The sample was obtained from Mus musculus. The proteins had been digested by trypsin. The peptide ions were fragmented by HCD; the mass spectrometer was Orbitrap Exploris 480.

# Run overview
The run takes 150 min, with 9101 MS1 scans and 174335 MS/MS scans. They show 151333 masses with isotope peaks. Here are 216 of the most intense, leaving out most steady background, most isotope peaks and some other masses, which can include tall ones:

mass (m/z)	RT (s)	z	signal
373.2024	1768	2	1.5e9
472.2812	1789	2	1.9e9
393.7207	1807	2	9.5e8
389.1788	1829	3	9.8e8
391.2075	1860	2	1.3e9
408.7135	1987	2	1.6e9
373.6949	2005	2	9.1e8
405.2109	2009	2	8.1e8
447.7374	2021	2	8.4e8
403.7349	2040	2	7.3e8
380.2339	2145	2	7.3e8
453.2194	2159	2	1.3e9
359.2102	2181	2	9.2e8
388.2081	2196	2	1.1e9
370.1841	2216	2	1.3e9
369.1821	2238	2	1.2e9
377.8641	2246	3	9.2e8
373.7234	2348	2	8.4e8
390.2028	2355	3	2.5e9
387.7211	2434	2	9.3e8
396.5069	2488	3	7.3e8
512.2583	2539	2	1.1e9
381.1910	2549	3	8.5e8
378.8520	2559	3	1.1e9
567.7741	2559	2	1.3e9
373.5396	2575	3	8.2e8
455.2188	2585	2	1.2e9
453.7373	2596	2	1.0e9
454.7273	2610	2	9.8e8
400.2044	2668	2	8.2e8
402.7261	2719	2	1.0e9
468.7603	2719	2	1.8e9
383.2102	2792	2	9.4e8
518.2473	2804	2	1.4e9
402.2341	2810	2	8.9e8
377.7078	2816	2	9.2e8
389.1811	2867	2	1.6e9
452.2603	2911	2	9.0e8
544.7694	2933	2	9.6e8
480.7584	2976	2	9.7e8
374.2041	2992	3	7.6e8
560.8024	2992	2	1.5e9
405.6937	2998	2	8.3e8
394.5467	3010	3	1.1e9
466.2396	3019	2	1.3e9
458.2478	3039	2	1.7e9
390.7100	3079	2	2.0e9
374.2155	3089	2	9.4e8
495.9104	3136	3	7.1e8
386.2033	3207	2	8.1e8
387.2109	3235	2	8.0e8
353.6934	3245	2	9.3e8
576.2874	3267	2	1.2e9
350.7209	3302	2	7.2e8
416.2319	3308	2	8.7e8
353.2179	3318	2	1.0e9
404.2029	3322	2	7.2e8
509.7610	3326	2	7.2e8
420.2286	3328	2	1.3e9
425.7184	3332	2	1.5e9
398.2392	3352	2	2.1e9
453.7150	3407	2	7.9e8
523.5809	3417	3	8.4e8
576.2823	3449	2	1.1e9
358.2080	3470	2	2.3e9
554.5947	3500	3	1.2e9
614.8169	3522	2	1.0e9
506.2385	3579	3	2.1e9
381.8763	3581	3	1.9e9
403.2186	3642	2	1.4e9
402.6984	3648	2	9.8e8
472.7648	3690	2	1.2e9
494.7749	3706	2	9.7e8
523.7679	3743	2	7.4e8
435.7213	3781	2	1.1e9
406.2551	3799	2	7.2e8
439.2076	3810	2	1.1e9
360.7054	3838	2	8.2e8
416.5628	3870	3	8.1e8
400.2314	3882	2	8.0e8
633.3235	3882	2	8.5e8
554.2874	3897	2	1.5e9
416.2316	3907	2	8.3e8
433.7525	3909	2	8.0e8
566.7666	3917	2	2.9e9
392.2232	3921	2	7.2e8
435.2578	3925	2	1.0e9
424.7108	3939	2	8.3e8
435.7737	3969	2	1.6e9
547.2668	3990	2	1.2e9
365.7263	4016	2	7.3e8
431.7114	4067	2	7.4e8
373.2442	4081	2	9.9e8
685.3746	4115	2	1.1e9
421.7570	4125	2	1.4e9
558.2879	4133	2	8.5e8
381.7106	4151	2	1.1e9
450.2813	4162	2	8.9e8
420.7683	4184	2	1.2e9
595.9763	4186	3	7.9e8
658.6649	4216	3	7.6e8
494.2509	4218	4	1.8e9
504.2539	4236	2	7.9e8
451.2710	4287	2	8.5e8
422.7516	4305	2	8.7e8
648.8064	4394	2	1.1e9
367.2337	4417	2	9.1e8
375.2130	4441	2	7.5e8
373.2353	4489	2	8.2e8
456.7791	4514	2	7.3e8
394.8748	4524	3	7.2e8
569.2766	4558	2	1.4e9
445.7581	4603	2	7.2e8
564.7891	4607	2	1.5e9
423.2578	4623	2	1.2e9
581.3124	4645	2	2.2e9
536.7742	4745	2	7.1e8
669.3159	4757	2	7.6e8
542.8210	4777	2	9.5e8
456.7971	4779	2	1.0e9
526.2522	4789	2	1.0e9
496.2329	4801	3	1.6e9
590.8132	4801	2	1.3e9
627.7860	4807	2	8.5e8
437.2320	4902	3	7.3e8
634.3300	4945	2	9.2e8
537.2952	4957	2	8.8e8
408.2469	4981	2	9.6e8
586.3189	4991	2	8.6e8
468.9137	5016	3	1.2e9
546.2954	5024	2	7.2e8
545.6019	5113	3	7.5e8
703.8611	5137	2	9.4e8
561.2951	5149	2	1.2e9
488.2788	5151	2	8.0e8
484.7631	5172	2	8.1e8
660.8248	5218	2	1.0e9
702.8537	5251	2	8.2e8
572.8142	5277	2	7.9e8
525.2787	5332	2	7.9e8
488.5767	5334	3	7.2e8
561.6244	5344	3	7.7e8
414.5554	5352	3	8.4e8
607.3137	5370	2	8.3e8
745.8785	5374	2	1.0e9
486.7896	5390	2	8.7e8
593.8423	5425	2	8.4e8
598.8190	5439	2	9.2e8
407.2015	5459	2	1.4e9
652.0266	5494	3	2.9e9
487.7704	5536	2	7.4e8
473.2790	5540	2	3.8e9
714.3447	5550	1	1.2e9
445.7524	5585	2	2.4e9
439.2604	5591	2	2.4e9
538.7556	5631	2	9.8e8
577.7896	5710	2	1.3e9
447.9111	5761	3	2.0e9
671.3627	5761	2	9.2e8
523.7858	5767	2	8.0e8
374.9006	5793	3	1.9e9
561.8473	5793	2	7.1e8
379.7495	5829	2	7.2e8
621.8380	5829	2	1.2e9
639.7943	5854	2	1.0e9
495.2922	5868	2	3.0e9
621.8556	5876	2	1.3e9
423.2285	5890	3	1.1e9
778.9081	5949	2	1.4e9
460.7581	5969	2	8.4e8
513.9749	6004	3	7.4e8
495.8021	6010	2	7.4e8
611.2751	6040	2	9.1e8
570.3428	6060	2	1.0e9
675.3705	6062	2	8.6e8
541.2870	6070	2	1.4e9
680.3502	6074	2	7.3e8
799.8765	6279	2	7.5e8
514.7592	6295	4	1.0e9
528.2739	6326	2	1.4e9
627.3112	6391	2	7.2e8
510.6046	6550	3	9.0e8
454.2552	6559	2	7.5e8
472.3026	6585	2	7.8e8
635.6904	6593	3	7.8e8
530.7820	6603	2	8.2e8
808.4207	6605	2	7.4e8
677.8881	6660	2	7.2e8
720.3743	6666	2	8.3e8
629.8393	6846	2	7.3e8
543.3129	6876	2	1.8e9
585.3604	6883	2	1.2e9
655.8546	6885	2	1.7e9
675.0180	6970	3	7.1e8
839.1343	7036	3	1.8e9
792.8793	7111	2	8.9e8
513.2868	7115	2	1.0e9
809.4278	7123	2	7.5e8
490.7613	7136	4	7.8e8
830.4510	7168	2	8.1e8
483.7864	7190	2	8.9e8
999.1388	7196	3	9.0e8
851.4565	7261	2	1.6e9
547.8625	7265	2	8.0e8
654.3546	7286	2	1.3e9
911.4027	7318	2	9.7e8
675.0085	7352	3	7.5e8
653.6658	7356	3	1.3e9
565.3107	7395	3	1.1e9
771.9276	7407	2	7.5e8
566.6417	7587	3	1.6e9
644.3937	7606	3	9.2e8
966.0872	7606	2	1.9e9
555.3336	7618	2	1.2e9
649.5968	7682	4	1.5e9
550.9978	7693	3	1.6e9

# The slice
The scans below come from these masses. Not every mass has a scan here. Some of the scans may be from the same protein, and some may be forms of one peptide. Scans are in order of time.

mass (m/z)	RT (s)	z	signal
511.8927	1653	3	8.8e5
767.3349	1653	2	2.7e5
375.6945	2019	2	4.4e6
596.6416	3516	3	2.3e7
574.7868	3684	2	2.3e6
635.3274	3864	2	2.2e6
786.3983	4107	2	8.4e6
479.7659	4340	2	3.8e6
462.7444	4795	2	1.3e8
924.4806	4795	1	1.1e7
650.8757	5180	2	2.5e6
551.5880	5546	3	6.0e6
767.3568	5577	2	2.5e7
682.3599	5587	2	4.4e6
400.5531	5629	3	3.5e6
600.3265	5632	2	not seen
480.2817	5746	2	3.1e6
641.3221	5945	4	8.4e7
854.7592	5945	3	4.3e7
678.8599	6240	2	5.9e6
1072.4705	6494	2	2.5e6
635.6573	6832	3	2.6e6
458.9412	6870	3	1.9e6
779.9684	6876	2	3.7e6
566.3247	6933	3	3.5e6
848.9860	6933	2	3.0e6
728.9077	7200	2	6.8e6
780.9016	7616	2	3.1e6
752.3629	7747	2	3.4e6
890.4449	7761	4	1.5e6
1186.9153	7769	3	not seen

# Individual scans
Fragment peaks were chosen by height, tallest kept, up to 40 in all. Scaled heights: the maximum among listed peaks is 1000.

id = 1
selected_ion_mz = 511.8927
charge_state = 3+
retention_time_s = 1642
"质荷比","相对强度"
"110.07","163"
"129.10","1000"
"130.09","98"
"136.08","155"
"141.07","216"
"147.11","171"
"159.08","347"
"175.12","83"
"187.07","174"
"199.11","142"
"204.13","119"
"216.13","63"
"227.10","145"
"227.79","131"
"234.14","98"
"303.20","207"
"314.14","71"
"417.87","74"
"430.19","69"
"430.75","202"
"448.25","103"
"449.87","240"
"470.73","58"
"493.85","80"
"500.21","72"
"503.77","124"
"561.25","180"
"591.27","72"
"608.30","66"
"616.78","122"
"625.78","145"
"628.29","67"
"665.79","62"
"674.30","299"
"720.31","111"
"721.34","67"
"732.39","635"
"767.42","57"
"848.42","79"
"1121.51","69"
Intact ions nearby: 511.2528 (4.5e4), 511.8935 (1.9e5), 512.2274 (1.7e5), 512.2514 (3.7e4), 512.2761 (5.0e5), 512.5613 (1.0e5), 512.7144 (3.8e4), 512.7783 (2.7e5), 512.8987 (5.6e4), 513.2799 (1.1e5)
Labelled peaks: 129.10 is y1-H2O, 159.08 is a2, 674.30 is y12++, 449.87 is y12+++, 561.25 is y10++, 187.07 is b2, 147.11 is y1, 625.78 is y11++, 616.78 is y11-H2O++, 720.31 is y6, 130.09 is y1-NH3, 234.14 is y2, 848.42 is y7, 591.27 is y5, 500.21 is b5, 314.14 is int(PES), 1121.51 is y10, 628.29 is int(PESGEK), 216.13 is y2-H2O, 665.79 is y12-NH3++
Suggested sequence: GEPESGEKEENNSK
Probability correct: 0.99

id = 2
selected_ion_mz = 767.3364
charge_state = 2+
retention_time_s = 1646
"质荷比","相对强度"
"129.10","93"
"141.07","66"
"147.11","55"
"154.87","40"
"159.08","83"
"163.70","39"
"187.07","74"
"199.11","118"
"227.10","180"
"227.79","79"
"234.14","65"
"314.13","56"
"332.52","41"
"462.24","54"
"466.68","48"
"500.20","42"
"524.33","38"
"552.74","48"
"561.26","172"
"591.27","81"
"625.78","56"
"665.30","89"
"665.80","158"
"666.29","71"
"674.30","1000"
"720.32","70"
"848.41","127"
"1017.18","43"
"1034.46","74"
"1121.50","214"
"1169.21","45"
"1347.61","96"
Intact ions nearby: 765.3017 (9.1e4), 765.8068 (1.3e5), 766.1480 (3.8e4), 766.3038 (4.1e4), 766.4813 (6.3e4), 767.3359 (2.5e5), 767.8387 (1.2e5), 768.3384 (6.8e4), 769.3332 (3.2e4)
Same neutral mass as scan 1, at another charge and at about the same time. Recurring here: scan 1's y2, y5, y6, y7, y10, y10++, y11++ and y12++.
Labelled peaks: 674.30 is y12++, 1121.50 is y10, 227.10 is int(EP), 561.26 is y10++, 665.80 is y12-NH3++, 848.41 is y7, 199.11 is int(EP-CO), 1347.61 is y12, 129.10 is y1-H2O, 665.30 is y12-H2O++, 159.08 is a2, 591.27 is y5, 1034.46 is y9, 187.07 is b2, 720.32 is y6, 234.14 is y2, 314.13 is int(PES), 625.78 is y11++, 147.11 is y1, 462.24 is y4, 552.74 is y10-NH3++, 500.20 is b5
Suggested sequence: GEPESGEKEENNSK
Probability correct: 0.99

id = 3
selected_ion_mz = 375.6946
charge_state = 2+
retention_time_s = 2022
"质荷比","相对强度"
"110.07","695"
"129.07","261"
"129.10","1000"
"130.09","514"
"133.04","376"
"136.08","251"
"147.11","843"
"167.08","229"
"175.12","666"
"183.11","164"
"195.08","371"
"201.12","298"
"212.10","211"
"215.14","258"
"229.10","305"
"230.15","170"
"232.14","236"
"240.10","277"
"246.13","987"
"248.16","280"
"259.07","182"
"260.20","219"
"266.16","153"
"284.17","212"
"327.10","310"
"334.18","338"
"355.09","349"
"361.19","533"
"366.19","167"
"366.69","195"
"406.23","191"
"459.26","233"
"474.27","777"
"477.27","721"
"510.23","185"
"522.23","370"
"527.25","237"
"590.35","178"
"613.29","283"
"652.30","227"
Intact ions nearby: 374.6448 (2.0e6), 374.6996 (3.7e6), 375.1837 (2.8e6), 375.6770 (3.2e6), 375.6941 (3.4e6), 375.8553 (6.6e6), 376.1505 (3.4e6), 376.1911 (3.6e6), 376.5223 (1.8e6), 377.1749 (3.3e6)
Labelled peaks: 129.10 is y1-H2O, 246.13 is a2, 147.11 is y1, 477.27 is y5, 130.09 is y1-NH3, 133.04 is a1, 248.16 is y2, 459.26 is y5-H2O, 366.69 is parent-H2O++, 406.23 is y4, 590.35 is y6, 230.15 is y2-H2O
Suggested sequence: C[Carbamidomethyl]LASATK
Probability correct: 0.99

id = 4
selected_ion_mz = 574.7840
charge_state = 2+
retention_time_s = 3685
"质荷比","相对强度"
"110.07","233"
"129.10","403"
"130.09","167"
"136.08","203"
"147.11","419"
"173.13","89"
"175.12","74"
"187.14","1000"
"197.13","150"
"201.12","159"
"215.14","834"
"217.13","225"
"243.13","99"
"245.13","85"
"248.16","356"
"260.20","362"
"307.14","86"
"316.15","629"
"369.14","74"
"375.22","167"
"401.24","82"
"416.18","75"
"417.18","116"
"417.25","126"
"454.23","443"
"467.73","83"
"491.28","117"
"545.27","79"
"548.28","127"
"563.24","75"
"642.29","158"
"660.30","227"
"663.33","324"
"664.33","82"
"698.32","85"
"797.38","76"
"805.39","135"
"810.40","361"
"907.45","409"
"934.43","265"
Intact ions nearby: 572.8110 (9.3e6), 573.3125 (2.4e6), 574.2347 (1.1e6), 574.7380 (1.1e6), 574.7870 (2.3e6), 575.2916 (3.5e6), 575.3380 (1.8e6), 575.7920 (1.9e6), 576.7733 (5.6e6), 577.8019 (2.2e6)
Labelled peaks: 187.14 is a2, 215.14 is b2, 147.11 is y1, 129.10 is y1-H2O, 934.43 is y8, 130.09 is y1-NH3, 197.13 is b2-H2O, 805.39 is y7, 548.28 is y5, 417.25 is y4
Suggested sequence: TLEEQMGNVK
Probability correct: 0.99
Another precursor seems to contribute: ELPFGDKDTK/2 at m/z 575.29, with 243.13 is b2, 248.16 is y2, 491.28 is y4, 663.33 is y6, 810.40 is y7, 907.45 is y8

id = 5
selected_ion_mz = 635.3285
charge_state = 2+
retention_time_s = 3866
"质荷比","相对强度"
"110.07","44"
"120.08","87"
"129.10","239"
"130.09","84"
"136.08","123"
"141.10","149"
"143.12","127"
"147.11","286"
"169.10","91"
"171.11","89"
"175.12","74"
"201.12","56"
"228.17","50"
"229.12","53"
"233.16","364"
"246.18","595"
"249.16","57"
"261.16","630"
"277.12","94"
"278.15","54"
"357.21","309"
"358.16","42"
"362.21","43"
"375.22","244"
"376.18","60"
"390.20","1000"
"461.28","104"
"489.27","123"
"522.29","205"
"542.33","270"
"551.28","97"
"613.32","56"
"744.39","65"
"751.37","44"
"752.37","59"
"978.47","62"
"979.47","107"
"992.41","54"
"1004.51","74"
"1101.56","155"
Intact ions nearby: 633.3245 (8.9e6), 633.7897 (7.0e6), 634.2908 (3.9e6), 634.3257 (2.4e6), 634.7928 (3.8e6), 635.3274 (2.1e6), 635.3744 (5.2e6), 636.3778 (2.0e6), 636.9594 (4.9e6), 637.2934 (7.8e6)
Labelled peaks: 147.11 is y1, 129.10 is y1-H2O, 1101.56 is y11, 141.10 is a2, 551.28 is y11++, 169.10 is b2, 130.09 is y1-NH3, 1004.51 is y10
Suggested sequence: APPPTAGSMAIEK
Probability correct: 0.90

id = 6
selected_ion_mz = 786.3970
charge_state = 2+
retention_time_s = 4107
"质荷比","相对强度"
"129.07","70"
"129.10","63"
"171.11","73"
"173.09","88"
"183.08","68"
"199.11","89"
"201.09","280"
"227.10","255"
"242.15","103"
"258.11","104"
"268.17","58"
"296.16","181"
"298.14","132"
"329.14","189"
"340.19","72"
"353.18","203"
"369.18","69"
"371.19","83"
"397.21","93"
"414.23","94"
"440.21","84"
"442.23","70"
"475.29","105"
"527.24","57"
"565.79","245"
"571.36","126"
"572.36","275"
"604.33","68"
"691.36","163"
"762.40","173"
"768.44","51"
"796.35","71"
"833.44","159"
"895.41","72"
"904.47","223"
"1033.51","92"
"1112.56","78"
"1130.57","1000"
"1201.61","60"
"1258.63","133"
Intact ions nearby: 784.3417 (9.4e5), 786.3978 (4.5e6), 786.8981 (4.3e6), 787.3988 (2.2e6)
Labelled peaks: 1130.57 is y12, 201.09 is b2, 227.10 is int(PE), 565.79 is y12++, 904.47 is y10, 353.18 is b4-H2O, 296.16 is b3-H2O, 762.40 is y8, 691.36 is y7, 833.44 is y9, 1258.63 is y14, 298.14 is int(APE), 475.29 is y5, 242.15 is int(ALG), 414.23 is a5, 1033.51 is y11, 199.11 is int(PE-CO), 173.09 is a2, 440.21 is int(PEAAA), 371.19 is b4, 1112.56 is y12-H2O, 171.11 is int(LG), 442.23 is b5, 129.07 is int(GA), 369.18 is int(APEA), 604.33 is y6, 183.08 is b2-H2O, 129.10 is y1-H2O, 1201.61 is y13
Suggested sequence: EALGAPEAAASEGTVAK
Probability correct: 0.99

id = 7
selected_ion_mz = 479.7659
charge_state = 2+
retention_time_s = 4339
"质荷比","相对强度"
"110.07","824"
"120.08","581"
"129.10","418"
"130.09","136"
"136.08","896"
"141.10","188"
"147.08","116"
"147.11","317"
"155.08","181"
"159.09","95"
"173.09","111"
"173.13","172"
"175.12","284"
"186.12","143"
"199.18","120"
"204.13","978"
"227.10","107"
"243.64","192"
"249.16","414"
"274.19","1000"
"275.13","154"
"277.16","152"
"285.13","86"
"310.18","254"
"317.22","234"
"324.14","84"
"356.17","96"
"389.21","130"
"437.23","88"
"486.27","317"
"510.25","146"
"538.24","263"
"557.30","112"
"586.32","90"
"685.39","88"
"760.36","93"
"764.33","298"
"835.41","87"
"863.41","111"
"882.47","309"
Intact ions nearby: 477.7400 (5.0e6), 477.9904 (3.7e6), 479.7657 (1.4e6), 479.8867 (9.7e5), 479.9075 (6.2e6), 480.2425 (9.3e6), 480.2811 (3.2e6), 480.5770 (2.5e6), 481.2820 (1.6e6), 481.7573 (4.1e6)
Labelled peaks: 136.08 is imm Y, 129.10 is y1-H2O, 147.11 is y1, 310.18 is y2, 130.09 is y1-NH3, 147.08 is a2, 586.32 is y4, 685.39 is y5
Suggested sequence: SSVVYIYK
Probability correct: 0.98
Another precursor seems to contribute: EAAFHPEVAPDVR/3 at m/z 479.91, with 175.12 is y1, 274.19 is y2, 389.21 is y3, 486.27 is y4, 557.30 is y5, 882.47 is y8

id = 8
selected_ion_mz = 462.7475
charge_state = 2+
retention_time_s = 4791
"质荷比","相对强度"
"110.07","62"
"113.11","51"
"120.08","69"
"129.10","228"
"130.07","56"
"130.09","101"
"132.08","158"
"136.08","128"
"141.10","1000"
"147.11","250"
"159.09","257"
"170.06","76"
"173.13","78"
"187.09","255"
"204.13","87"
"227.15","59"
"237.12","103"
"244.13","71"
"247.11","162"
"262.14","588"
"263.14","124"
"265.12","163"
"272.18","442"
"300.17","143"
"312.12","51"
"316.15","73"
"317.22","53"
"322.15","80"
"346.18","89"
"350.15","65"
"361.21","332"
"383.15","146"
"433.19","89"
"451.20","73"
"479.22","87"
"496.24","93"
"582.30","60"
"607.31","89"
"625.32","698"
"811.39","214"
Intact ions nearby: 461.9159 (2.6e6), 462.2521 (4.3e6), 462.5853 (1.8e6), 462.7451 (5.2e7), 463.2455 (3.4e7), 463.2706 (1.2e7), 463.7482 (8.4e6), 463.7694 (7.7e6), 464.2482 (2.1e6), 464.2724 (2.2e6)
Labelled peaks: 625.32 is y5, 262.14 is y2, 272.18 is a2, 361.21 is y3, 159.09 is imm W, 147.11 is y1, 129.10 is y1-H2O, 811.39 is y6, 265.12 is int(YT), 247.11 is int(YT-H2O), 300.17 is b2, 136.08 is imm Y, 237.12 is int(YT-CO), 130.09 is y1-NH3, 433.19 is int(WYT-H2O), 607.31 is y5-H2O, 479.22 is int(YTVD), 322.15 is int(WY-CO), 316.15 is int(TVD), 451.20 is int(WYT), 244.13 is y2-H2O, 350.15 is int(WY)
Suggested sequence: LWYTVDK
Probability correct: 0.90

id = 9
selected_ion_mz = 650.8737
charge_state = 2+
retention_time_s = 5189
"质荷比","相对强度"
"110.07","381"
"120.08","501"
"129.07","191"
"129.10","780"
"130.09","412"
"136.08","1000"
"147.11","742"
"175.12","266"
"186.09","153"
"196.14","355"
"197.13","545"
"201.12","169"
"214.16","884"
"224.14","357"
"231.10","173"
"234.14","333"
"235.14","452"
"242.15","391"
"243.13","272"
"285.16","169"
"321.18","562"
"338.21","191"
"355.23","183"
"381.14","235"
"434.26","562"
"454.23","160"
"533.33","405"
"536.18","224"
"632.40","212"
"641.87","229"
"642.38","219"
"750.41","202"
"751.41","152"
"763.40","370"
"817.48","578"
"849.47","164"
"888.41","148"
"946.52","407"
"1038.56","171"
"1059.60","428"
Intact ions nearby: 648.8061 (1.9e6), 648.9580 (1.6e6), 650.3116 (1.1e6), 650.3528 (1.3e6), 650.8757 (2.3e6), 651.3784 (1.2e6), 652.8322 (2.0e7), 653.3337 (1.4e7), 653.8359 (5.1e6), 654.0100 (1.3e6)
Labelled peaks: 214.16 is a2, 129.10 is y1-H2O, 147.11 is y1, 817.48 is y8, 321.18 is y3, 434.26 is y4, 1059.60 is y10, 130.09 is y1-NH3, 946.52 is y9, 533.33 is y5, 242.15 is b2, 224.14 is b2-H2O, 234.14 is y2, 243.13 is int(LE), 641.87 is parent-H2O++, 750.41 is b7-H2O, 338.21 is b3-NH3, 355.23 is b3, 201.12 is int(LS), 285.16 is int(GQV), 849.47 is b8-H2O, 186.09 is int(GQ)
Suggested sequence: QLLEGQVVLSSK
Probability correct: 0.99

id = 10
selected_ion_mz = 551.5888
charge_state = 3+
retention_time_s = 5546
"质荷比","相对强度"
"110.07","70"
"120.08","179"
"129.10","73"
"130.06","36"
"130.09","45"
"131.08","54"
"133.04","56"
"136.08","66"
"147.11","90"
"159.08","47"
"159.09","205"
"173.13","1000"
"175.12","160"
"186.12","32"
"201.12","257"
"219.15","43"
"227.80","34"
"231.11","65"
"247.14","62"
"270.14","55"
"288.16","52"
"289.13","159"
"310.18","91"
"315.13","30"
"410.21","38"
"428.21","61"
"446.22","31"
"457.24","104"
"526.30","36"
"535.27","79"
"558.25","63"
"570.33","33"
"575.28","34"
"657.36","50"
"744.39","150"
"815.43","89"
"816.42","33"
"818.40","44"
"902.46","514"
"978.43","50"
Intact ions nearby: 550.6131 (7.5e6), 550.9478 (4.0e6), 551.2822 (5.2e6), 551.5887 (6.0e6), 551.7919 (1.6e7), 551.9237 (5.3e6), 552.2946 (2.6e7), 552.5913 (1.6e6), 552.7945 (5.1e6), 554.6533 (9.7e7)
Labelled peaks: 159.09 is imm W, 120.08 is imm F, 147.11 is y1, 129.10 is y1-H2O, 110.07 is imm H, 136.08 is imm Y, 558.25 is b4-H2O, 133.04 is imm C(cam), 978.43 is y7, 130.09 is y1-NH3, 818.40 is y6, 526.30 is y4
Suggested sequence: QFWNVC[Carbamidomethyl]YEHLEK
Probability correct: 0.90
Another precursor seems to contribute: SLSASSLFYK/2 at m/z 551.79, with 201.12 is b2, 288.16 is b3, 310.18 is y2, 457.24 is y3, 657.36 is y5, 744.39 is y6, 815.43 is y7, 902.46 is y8

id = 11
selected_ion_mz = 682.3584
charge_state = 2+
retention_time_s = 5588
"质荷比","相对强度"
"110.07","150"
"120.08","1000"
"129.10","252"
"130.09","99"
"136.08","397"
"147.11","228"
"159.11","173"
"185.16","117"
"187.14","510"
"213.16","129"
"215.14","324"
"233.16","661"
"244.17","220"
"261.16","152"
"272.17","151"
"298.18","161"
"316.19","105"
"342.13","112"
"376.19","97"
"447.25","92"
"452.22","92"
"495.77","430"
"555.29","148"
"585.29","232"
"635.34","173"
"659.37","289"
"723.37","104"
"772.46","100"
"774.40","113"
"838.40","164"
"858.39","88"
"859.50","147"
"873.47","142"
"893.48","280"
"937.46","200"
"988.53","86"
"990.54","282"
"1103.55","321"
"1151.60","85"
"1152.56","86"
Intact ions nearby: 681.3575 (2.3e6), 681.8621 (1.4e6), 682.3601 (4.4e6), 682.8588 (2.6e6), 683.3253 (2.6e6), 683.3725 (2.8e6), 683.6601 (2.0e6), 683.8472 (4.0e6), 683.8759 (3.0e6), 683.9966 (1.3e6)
Labelled peaks: 120.08 is imm F, 233.16 is a2, 1103.55 is y10, 659.37 is y6, 129.10 is y1-H2O, 147.11 is y1, 261.16 is b2, 772.46 is y7, 130.09 is y1-NH3, 376.19 is b3, 988.53 is y9
Suggested sequence: FLDESLGEQVVK
Probability correct: 0.99

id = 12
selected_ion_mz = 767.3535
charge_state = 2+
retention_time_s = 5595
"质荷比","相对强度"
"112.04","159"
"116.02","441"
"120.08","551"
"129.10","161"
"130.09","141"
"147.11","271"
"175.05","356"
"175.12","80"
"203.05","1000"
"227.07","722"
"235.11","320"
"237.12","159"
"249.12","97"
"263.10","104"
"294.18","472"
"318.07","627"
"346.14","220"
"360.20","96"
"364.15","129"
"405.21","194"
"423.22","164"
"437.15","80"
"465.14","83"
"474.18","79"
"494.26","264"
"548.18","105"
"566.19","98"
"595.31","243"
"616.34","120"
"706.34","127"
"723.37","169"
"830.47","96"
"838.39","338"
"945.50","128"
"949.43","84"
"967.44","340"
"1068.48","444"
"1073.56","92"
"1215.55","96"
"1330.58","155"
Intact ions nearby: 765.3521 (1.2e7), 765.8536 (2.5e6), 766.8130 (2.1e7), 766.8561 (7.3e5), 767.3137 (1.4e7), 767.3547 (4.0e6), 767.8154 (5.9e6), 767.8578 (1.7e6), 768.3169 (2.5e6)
Labelled peaks: 945.50 is y9, 616.34 is y6, 830.47 is y8, 1073.56 is y10, 175.12 is y1
Suggested sequence: DSEEQDTLADALAR
Probability correct: 0.90

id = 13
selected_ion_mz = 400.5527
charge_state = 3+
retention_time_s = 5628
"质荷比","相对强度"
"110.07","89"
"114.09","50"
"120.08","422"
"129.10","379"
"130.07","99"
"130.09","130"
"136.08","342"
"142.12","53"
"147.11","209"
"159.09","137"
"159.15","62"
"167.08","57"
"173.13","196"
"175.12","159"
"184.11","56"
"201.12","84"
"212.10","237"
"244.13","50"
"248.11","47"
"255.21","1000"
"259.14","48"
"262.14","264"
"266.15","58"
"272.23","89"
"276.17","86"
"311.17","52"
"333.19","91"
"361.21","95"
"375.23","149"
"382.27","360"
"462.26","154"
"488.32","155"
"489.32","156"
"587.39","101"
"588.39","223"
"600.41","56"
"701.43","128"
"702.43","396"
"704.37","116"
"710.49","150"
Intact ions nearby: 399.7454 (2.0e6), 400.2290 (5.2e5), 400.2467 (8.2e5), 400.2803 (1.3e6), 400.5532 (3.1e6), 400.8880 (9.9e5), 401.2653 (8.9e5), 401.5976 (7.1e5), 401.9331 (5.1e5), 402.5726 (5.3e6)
Compared with scan 8, this peptide measures about 275.16 Da heavier. The peaks in common include that scan's y1, y2 and y3.
Labelled peaks: 120.08 is imm F, 129.10 is y1-H2O, 136.08 is imm Y, 262.14 is y2, 147.11 is y1, 462.26 is y4, 159.09 is imm W, 130.09 is y1-NH3, 361.21 is y3, 276.17 is b2, 244.13 is y2-H2O, 259.14 is b2-NH3
Suggested sequence: FKLWYTVDK
Probability correct: 0.99

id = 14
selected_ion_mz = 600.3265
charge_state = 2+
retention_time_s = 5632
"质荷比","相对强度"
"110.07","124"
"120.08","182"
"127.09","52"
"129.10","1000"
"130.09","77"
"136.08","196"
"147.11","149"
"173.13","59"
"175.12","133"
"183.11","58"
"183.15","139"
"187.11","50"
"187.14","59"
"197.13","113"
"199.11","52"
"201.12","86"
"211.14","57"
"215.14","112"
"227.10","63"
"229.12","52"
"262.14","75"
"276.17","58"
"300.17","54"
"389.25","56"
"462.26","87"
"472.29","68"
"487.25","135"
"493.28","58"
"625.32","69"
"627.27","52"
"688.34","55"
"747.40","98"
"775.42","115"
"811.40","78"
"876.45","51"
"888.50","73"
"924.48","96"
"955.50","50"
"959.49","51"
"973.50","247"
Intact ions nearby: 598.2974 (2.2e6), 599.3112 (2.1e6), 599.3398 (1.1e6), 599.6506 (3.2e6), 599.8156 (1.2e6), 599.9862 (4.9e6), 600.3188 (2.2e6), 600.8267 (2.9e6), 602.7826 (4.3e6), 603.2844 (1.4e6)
The same neutral mass as scan 13, in a different charge state and at about the same time. The peaks in common include that scan's b2, y1, y2 and y4.
Labelled peaks: 129.10 is y1-H2O, 136.08 is imm Y, 120.08 is imm F, 147.11 is y1, 924.48 is y7, 462.26 is y4, 811.40 is y6, 130.09 is y1-NH3, 262.14 is y2, 625.32 is y5, 276.17 is b2, 389.25 is b3
Suggested sequence: FKLWYTVDK
Probability correct: 0.99

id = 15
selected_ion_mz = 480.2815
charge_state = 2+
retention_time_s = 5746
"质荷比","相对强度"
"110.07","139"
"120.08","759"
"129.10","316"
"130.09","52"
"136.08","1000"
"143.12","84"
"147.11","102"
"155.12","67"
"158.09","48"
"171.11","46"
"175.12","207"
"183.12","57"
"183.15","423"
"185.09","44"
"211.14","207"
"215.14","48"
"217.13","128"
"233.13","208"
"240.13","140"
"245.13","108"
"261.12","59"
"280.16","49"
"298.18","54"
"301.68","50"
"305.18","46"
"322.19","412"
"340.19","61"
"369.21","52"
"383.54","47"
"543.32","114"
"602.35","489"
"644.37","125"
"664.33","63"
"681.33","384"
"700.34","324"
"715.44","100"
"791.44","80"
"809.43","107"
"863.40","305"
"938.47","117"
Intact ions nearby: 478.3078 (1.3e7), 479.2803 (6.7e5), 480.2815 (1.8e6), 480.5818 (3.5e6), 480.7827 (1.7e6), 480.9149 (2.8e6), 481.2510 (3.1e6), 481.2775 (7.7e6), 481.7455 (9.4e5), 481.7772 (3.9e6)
Labelled peaks: 120.08 is imm F, 602.35 is y6, 129.10 is y1-H2O, 217.13 is a2, 245.13 is b2, 147.11 is y1, 715.44 is y7, 298.18 is int(LPS), 369.21 is int(PSIA), 130.09 is y1-NH3, 301.68 is y6++, 280.16 is int(LPS-H2O), 305.18 is y3
Suggested sequence: FPLPSIASK
Probability correct: 0.99

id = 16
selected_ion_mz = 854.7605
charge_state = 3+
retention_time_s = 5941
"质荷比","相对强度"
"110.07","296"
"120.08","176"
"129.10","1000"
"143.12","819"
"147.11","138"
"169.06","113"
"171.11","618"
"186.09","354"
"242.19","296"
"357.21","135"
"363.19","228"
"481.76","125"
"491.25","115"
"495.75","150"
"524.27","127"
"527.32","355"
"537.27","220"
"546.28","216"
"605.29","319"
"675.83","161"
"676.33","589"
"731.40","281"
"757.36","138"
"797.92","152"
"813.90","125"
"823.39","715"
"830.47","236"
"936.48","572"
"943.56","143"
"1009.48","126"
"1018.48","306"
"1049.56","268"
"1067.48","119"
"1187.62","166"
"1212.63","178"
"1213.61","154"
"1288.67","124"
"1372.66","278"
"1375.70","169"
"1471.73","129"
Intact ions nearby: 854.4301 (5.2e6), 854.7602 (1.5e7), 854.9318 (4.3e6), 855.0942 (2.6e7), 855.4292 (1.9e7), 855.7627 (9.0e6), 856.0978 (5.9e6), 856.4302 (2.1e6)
Labelled peaks: 129.10 is y1-H2O, 143.12 is a2, 823.39 is y7, 171.11 is b2, 676.33 is y6, 936.48 is y8, 527.32 is b5, 605.29 is y5, 1018.48 is y17++, 110.07 is imm H, 242.19 is int(LK), 1372.66 is y11, 1049.56 is y9, 363.19 is y3, 537.27 is b10-H2O++, 546.28 is b10++, 1212.63 is y10, 120.08 is imm F, 675.83 is b12++, 495.75 is b9++, 147.11 is y1, 757.36 is b13++, 357.21 is int(LKD), 1471.73 is y12, 1009.48 is y17-H2O++, 813.90 is b14++, 1067.48 is y18-NH3++, 491.25 is y4
Suggested sequence: AVLKDPNDHTVC[Carbamidomethyl]YLLFANQSEK
Probability correct: 0.99
Another precursor seems to contribute: GQFSTDELVAEVEKR/2 at m/z 854.43, with 186.09 is b2, 731.40 is y6, 830.47 is y7, 943.56 is y8, 1187.62 is y10, 1288.67 is y11, 1375.70 is y12

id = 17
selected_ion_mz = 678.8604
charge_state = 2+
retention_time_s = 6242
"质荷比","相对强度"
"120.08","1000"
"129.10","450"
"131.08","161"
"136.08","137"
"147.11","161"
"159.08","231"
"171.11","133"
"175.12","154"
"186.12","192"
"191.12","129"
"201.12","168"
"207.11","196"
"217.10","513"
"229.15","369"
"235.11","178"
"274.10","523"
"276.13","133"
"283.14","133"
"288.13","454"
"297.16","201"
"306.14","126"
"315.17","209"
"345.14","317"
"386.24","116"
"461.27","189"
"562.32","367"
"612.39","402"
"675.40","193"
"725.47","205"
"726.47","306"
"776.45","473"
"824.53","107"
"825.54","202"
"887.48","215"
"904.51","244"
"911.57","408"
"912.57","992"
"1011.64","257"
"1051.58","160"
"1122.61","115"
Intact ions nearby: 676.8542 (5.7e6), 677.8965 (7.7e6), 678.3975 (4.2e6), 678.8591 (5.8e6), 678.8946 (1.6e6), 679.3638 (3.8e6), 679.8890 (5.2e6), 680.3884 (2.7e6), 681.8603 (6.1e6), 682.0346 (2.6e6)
Labelled peaks: 120.08 is imm F, 217.10 is b2-H2O, 776.45 is y7, 288.13 is b3-H2O, 129.10 is y1-H2O, 562.32 is y5, 904.51 is y8, 887.48 is y8-NH3, 315.17 is int(SNI), 297.16 is int(SNI-H2O), 207.11 is a2, 675.40 is y6, 461.27 is y4, 235.11 is b2, 147.11 is y1, 1051.58 is y9, 276.13 is int(FQ), 306.14 is b3, 1122.61 is y10
Suggested sequence: FSAFQTITSNIK
Probability correct: 0.99
Another precursor seems to contribute: SADAVSVIPVLQR/2 at m/z 677.89, with 159.08 is b2, 175.12 is y1, 274.10 is b3, 345.14 is b4, 612.39 is y5, 725.47 is y6, 824.53 is y7, 911.57 is y8

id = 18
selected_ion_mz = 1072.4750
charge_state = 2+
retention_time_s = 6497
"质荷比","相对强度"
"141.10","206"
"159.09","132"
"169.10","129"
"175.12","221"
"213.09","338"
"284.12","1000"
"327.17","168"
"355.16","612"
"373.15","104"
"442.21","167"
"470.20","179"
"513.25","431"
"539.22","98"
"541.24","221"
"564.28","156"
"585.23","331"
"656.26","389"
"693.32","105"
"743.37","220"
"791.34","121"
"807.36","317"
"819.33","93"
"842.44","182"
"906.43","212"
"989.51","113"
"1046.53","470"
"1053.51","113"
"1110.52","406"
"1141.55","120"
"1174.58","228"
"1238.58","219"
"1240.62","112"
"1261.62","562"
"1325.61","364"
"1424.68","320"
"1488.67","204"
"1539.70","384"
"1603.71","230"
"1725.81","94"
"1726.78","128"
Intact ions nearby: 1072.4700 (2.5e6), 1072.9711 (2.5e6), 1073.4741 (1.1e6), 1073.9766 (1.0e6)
Labelled peaks: 284.12 is b3, 355.16 is b4, 1261.62 is y11-CH4SO, 1046.53 is y9-CH4SO, 513.25 is a5, 1110.52 is y9, 656.26 is b6, 1539.70 is y13-CH4SO, 1325.61 is y11, 213.09 is int(PD), 585.23 is int(PDAWD), 1424.68 is y12-CH4SO, 807.36 is y6, 1603.71 is y13, 1174.58 is y10-CH4SO, 175.12 is y1, 541.24 is b5, 743.37 is y6-CH4SO, 1238.58 is y10, 906.43 is y7, 141.10 is a2, 1488.67 is y12, 842.44 is y7-CH4SO, 470.20 is int(PDAW), 327.17 is a4, 564.28 is y4, 159.09 is imm W, 169.10 is b2, 791.34 is a7, 989.51 is y8-CH4SO, 1053.51 is y8, 693.32 is y5, 373.15 is int(DAW), 819.33 is b7
Suggested sequence: APDAWDYSQGFVNEEM[Oxidation]IR
Probability correct: 0.99

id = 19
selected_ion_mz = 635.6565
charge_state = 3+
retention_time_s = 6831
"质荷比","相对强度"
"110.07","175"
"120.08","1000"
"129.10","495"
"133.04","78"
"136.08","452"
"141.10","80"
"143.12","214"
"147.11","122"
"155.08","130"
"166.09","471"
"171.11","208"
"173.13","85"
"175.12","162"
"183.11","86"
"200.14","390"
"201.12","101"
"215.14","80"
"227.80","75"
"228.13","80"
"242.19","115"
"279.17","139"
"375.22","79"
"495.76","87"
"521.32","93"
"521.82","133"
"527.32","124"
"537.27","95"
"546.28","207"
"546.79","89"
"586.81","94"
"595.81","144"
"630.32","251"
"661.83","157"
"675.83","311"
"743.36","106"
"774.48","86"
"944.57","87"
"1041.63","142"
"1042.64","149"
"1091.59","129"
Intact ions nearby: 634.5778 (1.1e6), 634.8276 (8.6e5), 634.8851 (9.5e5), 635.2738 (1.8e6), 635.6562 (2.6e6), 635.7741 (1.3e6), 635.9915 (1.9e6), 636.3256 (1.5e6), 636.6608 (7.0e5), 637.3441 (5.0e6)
Compared with scan 16, this peptide measures about 657.31 Da lighter. The peaks in common include scan 16's b2, b5, b9++, b10++ and b12++. Moved by the same mass: scan 16's y7 to 166.09 (y1 here), y8 to 279.17 (y2 here).
Labelled peaks: 120.08 is imm F, 166.09 is y1, 136.08 is imm Y, 675.83 is b12++, 143.12 is a2, 171.11 is b2, 546.28 is b10++, 110.07 is imm H, 595.81 is b11++, 279.17 is y2, 527.32 is b5, 242.19 is int(LK), 201.12 is int(TV), 537.27 is b10-H2O++, 586.81 is b11-H2O++, 495.76 is b9++, 183.11 is int(TV-H2O), 173.13 is int(TV-CO), 133.04 is imm C(cam)
Suggested sequence: AVLKDPNDHTVC[Carbamidomethyl]YLLF
Probability correct: 0.99

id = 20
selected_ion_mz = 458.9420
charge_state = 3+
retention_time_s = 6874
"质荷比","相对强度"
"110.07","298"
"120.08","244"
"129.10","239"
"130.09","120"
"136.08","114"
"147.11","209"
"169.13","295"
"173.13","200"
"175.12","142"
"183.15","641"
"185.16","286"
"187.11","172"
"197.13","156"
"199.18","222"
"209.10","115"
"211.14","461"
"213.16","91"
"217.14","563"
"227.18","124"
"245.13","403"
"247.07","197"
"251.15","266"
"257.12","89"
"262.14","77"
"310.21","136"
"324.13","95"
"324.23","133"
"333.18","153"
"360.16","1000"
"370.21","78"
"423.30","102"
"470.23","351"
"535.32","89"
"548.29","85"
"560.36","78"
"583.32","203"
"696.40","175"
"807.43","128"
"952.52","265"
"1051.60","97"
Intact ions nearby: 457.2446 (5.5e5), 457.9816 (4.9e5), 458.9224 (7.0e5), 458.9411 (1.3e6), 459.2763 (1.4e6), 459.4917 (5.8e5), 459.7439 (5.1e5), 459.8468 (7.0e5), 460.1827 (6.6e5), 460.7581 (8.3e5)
Labelled peaks: 183.15 is a2, 211.14 is b2, 470.23 is y4, 110.07 is imm H, 952.52 is y9, 129.10 is y1-H2O, 147.11 is y1, 583.32 is y5, 696.40 is y6, 333.18 is y3, 324.23 is b3, 807.43 is y7-NH3, 130.09 is y1-NH3, 423.30 is b4, 1051.60 is y10, 257.12 is int(GAQ), 370.21 is int(GAQL), 262.14 is y2
Suggested sequence: PLIVGAQLIHADK
Probability correct: 0.99

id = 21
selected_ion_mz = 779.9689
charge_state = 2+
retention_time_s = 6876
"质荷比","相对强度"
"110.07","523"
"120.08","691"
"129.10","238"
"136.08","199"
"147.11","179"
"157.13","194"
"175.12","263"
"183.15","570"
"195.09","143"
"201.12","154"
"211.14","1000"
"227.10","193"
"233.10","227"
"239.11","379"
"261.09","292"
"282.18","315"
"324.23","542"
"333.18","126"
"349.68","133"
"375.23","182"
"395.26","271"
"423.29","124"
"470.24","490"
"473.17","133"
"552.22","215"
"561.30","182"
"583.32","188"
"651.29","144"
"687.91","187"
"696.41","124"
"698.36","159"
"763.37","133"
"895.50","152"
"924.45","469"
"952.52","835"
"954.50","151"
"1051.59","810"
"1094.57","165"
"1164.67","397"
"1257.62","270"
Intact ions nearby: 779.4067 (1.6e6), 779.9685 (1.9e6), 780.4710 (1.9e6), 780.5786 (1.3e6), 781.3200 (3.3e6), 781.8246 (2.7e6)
Compared with scan 20, this peptide measures about 184.12 Da heavier. The peaks in common include scan 20's y1, y3, y4, y5, y6, y9 and y10. Shifted by that mass: scan 20's b2 to 395.26 (b4 here).
Labelled peaks: 952.52 is y9, 1051.59 is y10, 324.23 is int(LPL), 110.07 is imm H, 470.24 is y4, 1164.67 is y11, 282.18 is b3, 395.26 is b4, 129.10 is y1-H2O, 157.13 is a2, 583.32 is y5, 687.91 is y13++, 147.11 is y1, 895.50 is y8, 333.18 is y3, 423.29 is int(PLIV), 696.41 is y6
Suggested sequence: ALPLIVGAQLIHADK
Probability correct: 0.99
Another precursor seems to contribute: THSDSKPYGPTSVGLDFSLPGMEHVYGIPEHADSLR/5 at m/z 780.18, with 175.12 is y1, 239.11 is b2, 375.23 is y3, 561.30 is y5, 698.36 is y6, 924.45 is y8, 1094.57 is y10, 1257.62 is y11

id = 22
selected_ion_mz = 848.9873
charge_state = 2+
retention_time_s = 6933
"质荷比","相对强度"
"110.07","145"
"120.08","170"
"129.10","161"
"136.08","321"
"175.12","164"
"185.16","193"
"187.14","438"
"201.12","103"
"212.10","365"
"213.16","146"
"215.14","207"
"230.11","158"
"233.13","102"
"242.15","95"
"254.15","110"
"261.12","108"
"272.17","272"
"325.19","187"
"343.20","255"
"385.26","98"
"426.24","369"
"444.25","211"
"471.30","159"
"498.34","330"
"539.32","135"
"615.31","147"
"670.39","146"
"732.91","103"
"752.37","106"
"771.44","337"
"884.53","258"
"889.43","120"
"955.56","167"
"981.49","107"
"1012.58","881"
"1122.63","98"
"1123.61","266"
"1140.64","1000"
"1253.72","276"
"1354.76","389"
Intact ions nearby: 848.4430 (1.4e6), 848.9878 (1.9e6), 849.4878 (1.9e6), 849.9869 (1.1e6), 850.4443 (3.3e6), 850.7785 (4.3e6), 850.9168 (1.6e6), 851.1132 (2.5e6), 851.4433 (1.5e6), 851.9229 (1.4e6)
Labelled peaks: 1140.64 is y11, 1012.58 is y10, 187.14 is a2, 1354.76 is y13, 426.24 is b4-H2O, 212.10 is int(QT-H2O), 771.44 is y7, 498.34 is y4, 1253.72 is y12, 272.17 is y2, 1123.61 is y11-NH3, 884.53 is y8, 343.20 is b3, 444.25 is b4, 215.14 is b2, 325.19 is b3-H2O, 955.56 is y9, 175.12 is y1, 230.11 is int(QT), 670.39 is y6, 539.32 is b5-H2O, 732.91 is y14-H2O++, 1122.63 is y11-H2O, 385.26 is y3, 242.15 is int(IQ)
Suggested sequence: TIQTIQGAITGDILPR
Probability correct: 0.90

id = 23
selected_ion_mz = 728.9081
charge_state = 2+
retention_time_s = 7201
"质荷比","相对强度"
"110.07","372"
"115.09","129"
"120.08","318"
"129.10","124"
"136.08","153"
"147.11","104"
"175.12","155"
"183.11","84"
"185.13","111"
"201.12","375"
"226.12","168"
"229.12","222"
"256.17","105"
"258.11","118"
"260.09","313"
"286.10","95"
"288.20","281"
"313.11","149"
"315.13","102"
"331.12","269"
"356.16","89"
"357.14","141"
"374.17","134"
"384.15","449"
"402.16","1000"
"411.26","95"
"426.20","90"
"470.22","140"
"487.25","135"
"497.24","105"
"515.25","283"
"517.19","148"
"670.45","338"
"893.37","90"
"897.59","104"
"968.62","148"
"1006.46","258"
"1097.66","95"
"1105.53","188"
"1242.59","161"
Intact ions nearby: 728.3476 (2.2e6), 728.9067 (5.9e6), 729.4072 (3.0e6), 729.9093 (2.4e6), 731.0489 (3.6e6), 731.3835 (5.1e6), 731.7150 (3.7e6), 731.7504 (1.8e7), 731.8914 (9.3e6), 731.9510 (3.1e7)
Labelled peaks: 201.12 is a2, 670.45 is y6, 229.12 is b2, 968.62 is y9, 129.10 is y1-H2O, 147.11 is y1, 897.59 is y8, 1097.66 is y10
Suggested sequence: EVMEANLPSILLK
Probability correct: 0.99

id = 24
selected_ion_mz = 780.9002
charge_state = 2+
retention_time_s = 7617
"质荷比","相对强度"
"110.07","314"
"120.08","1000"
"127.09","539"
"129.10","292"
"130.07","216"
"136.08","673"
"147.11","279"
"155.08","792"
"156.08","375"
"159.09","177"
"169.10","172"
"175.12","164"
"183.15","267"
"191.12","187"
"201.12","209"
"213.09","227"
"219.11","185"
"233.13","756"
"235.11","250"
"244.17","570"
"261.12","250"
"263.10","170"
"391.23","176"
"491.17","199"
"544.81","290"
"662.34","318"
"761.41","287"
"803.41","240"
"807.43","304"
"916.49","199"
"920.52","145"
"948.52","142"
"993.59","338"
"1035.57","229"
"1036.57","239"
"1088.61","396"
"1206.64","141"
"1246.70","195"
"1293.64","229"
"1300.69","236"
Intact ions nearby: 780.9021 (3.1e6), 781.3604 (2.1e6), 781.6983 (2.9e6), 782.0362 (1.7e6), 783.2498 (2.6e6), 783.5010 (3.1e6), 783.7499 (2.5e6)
Labelled peaks: 120.08 is imm F, 155.08 is b2, 244.17 is y2, 127.09 is a2, 129.10 is y1-H2O, 147.11 is y1, 1293.64 is y11, 391.23 is y3, 948.52 is y8
Suggested sequence: GPLSEEALMELFPK
Probability correct: 0.90

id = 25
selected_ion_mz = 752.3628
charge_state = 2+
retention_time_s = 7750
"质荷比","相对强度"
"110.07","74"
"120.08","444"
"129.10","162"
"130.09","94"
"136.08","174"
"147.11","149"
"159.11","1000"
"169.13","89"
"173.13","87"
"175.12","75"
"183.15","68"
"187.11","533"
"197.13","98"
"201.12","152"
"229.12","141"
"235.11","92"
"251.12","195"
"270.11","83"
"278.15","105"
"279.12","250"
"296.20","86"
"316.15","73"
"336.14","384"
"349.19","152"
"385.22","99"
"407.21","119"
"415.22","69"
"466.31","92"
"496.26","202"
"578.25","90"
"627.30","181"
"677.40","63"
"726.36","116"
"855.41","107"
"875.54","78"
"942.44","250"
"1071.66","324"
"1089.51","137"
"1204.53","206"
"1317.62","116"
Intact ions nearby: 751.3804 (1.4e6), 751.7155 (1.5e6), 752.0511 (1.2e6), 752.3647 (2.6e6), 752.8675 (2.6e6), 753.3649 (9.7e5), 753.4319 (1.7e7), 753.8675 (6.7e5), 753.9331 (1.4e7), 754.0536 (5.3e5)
Labelled peaks: 159.11 is a2, 187.11 is b2, 120.08 is imm F, 279.12 is int(MF), 942.44 is y8, 1204.53 is y10, 496.26 is y4, 251.12 is int(MF-CO), 627.30 is y5, 129.10 is y1-H2O, 349.19 is y3, 201.12 is int(LD-CO), 147.11 is y1, 229.12 is int(LD), 1089.51 is y9, 1317.62 is y11, 726.36 is y6, 855.41 is y7, 278.15 is y2, 130.09 is y1-NH3, 235.11 is int(FS), 316.15 is int(SEV), 415.22 is b4
Suggested sequence: SVLDFSEVMFAMK
Probability correct: 0.99

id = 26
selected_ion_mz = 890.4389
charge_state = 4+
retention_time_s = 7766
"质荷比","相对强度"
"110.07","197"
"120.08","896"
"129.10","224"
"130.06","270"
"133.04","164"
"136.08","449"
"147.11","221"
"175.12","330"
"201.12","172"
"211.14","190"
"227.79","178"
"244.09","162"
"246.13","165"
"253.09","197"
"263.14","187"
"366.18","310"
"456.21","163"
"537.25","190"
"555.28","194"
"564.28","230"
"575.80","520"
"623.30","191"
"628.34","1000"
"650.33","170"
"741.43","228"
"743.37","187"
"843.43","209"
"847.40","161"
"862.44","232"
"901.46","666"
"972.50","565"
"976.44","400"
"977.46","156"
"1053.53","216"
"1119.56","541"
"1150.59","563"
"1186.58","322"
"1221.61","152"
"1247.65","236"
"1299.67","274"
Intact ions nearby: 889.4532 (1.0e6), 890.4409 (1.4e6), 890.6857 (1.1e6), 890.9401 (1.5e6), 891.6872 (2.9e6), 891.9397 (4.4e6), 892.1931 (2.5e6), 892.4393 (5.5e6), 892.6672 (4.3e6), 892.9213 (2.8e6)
Labelled peaks: 628.34 is y5, 120.08 is imm F, 901.46 is y7, 972.50 is y8, 1119.56 is y9, 976.44 is b9, 175.12 is y1, 1186.58 is b11, 366.18 is b3, 1299.67 is b12, 564.28 is b5, 741.43 is y6, 843.43 is y14++, 253.09 is b2, 110.07 is imm H, 623.30 is int(PGEEPL), 211.14 is int(LP), 537.25 is b10++, 650.33 is b12++, 133.04 is imm C(cam), 847.40 is b8
Suggested sequence: DHLPTPGEEPLILM[Oxidation]C[Carbamidomethyl]GPPPMIQFAC[Carbamidomethyl]LPNLER
Probability correct: 0.85
Alternative assignments: DHLPTPGEEPLILMC[Carbamidomethyl]GPPPM[Oxidation]IQFAC[Carbamidomethyl]LPNLER, 0.10

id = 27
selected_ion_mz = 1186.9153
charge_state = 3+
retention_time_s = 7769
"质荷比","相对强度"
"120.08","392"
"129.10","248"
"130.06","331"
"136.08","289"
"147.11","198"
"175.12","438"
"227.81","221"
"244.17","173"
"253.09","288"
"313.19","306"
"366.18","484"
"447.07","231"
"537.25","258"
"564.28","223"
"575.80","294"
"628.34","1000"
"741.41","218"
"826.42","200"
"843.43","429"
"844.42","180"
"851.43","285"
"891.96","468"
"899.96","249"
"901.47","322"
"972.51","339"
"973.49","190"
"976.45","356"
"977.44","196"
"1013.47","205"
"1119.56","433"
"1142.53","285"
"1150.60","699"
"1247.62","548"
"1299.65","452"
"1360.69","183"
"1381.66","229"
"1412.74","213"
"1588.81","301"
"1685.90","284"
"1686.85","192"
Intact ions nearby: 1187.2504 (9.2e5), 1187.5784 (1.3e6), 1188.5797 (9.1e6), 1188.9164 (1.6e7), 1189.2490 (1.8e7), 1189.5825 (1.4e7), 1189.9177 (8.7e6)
Same neutral mass as scan 26, in a different charge state and at about the same time. The peaks in common include scan 26's b10++, b12, y1, y5, y7, y8, y9 and y14++.
Labelled peaks: 628.34 is y5, 1247.62 is y10, 366.18 is b3, 891.96 is y15++, 1299.65 is b12, 175.12 is y1, 1119.56 is y9, 843.43 is y14++, 120.08 is imm F, 976.45 is b9, 972.51 is y8, 901.47 is y7, 1588.81 is y13, 253.09 is b2, 537.25 is b10++, 564.28 is b5, 1412.74 is b13, 1360.69 is y11
Suggested sequence: DHLPTPGEEPLILM[Oxidation]C[Carbamidomethyl]GPPPMIQFAC[Carbamidomethyl]LPNLER
Probability correct: 0.90
Alternative assignments: DHLPTPGEEPLILMC[Carbamidomethyl]GPPPM[Oxidation]IQFAC[Carbamidomethyl]LPNLER, 0.05

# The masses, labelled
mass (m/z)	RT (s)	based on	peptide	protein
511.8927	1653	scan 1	GEPESGEKEENNSK	a variant or close relative of Hp1bp3
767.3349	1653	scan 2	GEPESGEKEENNSK	a variant or close relative of Hp1bp3
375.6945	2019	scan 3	C[Carbamidomethyl]LASATK	Utp20
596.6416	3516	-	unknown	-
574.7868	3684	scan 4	TLEEQMGNVK	Utp20
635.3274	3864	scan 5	APPPTAGSMAIEK	Utp20
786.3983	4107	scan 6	EALGAPEAAASEGTVAK	Utp20
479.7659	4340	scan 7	SSVVYIYK	Utp20
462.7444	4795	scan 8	LWYTVDK	Cyb5r3
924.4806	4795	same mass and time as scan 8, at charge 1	LWYTVDK	Cyb5r3
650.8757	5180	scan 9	QLLEGQVVLSSK	Utp20
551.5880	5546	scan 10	QFWNVC[Carbamidomethyl]YEHLEK	Utp20
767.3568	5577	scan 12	DSEEQDTLADALAR	Utp20
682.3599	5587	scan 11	FLDESLGEQVVK	Utp20
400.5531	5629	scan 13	FKLWYTVDK	Cyb5r3
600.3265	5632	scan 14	FKLWYTVDK	Cyb5r3
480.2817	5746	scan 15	FPLPSIASK	Utp20
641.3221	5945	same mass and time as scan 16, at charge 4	AVLKDPNDHTVC[Carbamidomethyl]YLLFANQSEK	Cyb5r3
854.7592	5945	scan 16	AVLKDPNDHTVC[Carbamidomethyl]YLLFANQSEK	Cyb5r3
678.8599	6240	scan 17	FSAFQTITSNIK	Utp20
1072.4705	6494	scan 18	APDAWDYSQGFVNEEM[Oxidation]IR	Cyb5r3
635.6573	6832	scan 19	AVLKDPNDHTVC[Carbamidomethyl]YLLF	Cyb5r3
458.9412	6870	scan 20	PLIVGAQLIHADK	Hp1bp3
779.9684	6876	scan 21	ALPLIVGAQLIHADK	Hp1bp3
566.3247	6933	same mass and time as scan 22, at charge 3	TIQTIQGAITGDILPR	Utp20
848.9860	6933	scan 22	TIQTIQGAITGDILPR	Utp20
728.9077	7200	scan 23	EVMEANLPSILLK	Utp20
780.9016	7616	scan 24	GPLSEEALMELFPK	Utp20
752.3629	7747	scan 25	SVLDFSEVMFAMK	Utp20
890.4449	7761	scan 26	DHLPTPGEEPLILM[Oxidation]C[Carbamidomethyl]GPPPMIQFAC[Carbamidomethyl]LPNLER (site uncertain)	Cyb5r3
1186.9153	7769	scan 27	DHLPTPGEEPLILM[Oxidation]C[Carbamidomethyl]GPPPMIQFAC[Carbamidomethyl]LPNLER (site uncertain)	Cyb5r3

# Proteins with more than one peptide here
- Scans 1, 2, 20 and 21: 3 peptides of Heterochromatin protein 1-binding protein 3 (Hp1bp3, Q3TEA8) or of its close relatives.
- Scans 3, 4, 5, 6, 7, 9, 10, 11, 12, 15, 17, 22, 23, 24 and 25: 15 peptides of Small subunit processome component 20 homolog (Utp20, Q5XG71). These scans cover residues 279-286, 401-413, 454-466, 620-633, 754-765, 1449-1460, 1595-1606, 1689-1698, 1737-1753, 1775-1790, 1794-1800, 1837-1849, 2143-2151, 2544-2555 and 2580-2593 of its 2788 residues.
- Scans 8, 13, 14, 16, 18, 19, 26 and 27: 6 peptides of NADH-cytochrome b5 reductase 3 (Cyb5r3, Q9DCN2). These scans cover residues 193-214 and 233-290 of its 301 residues.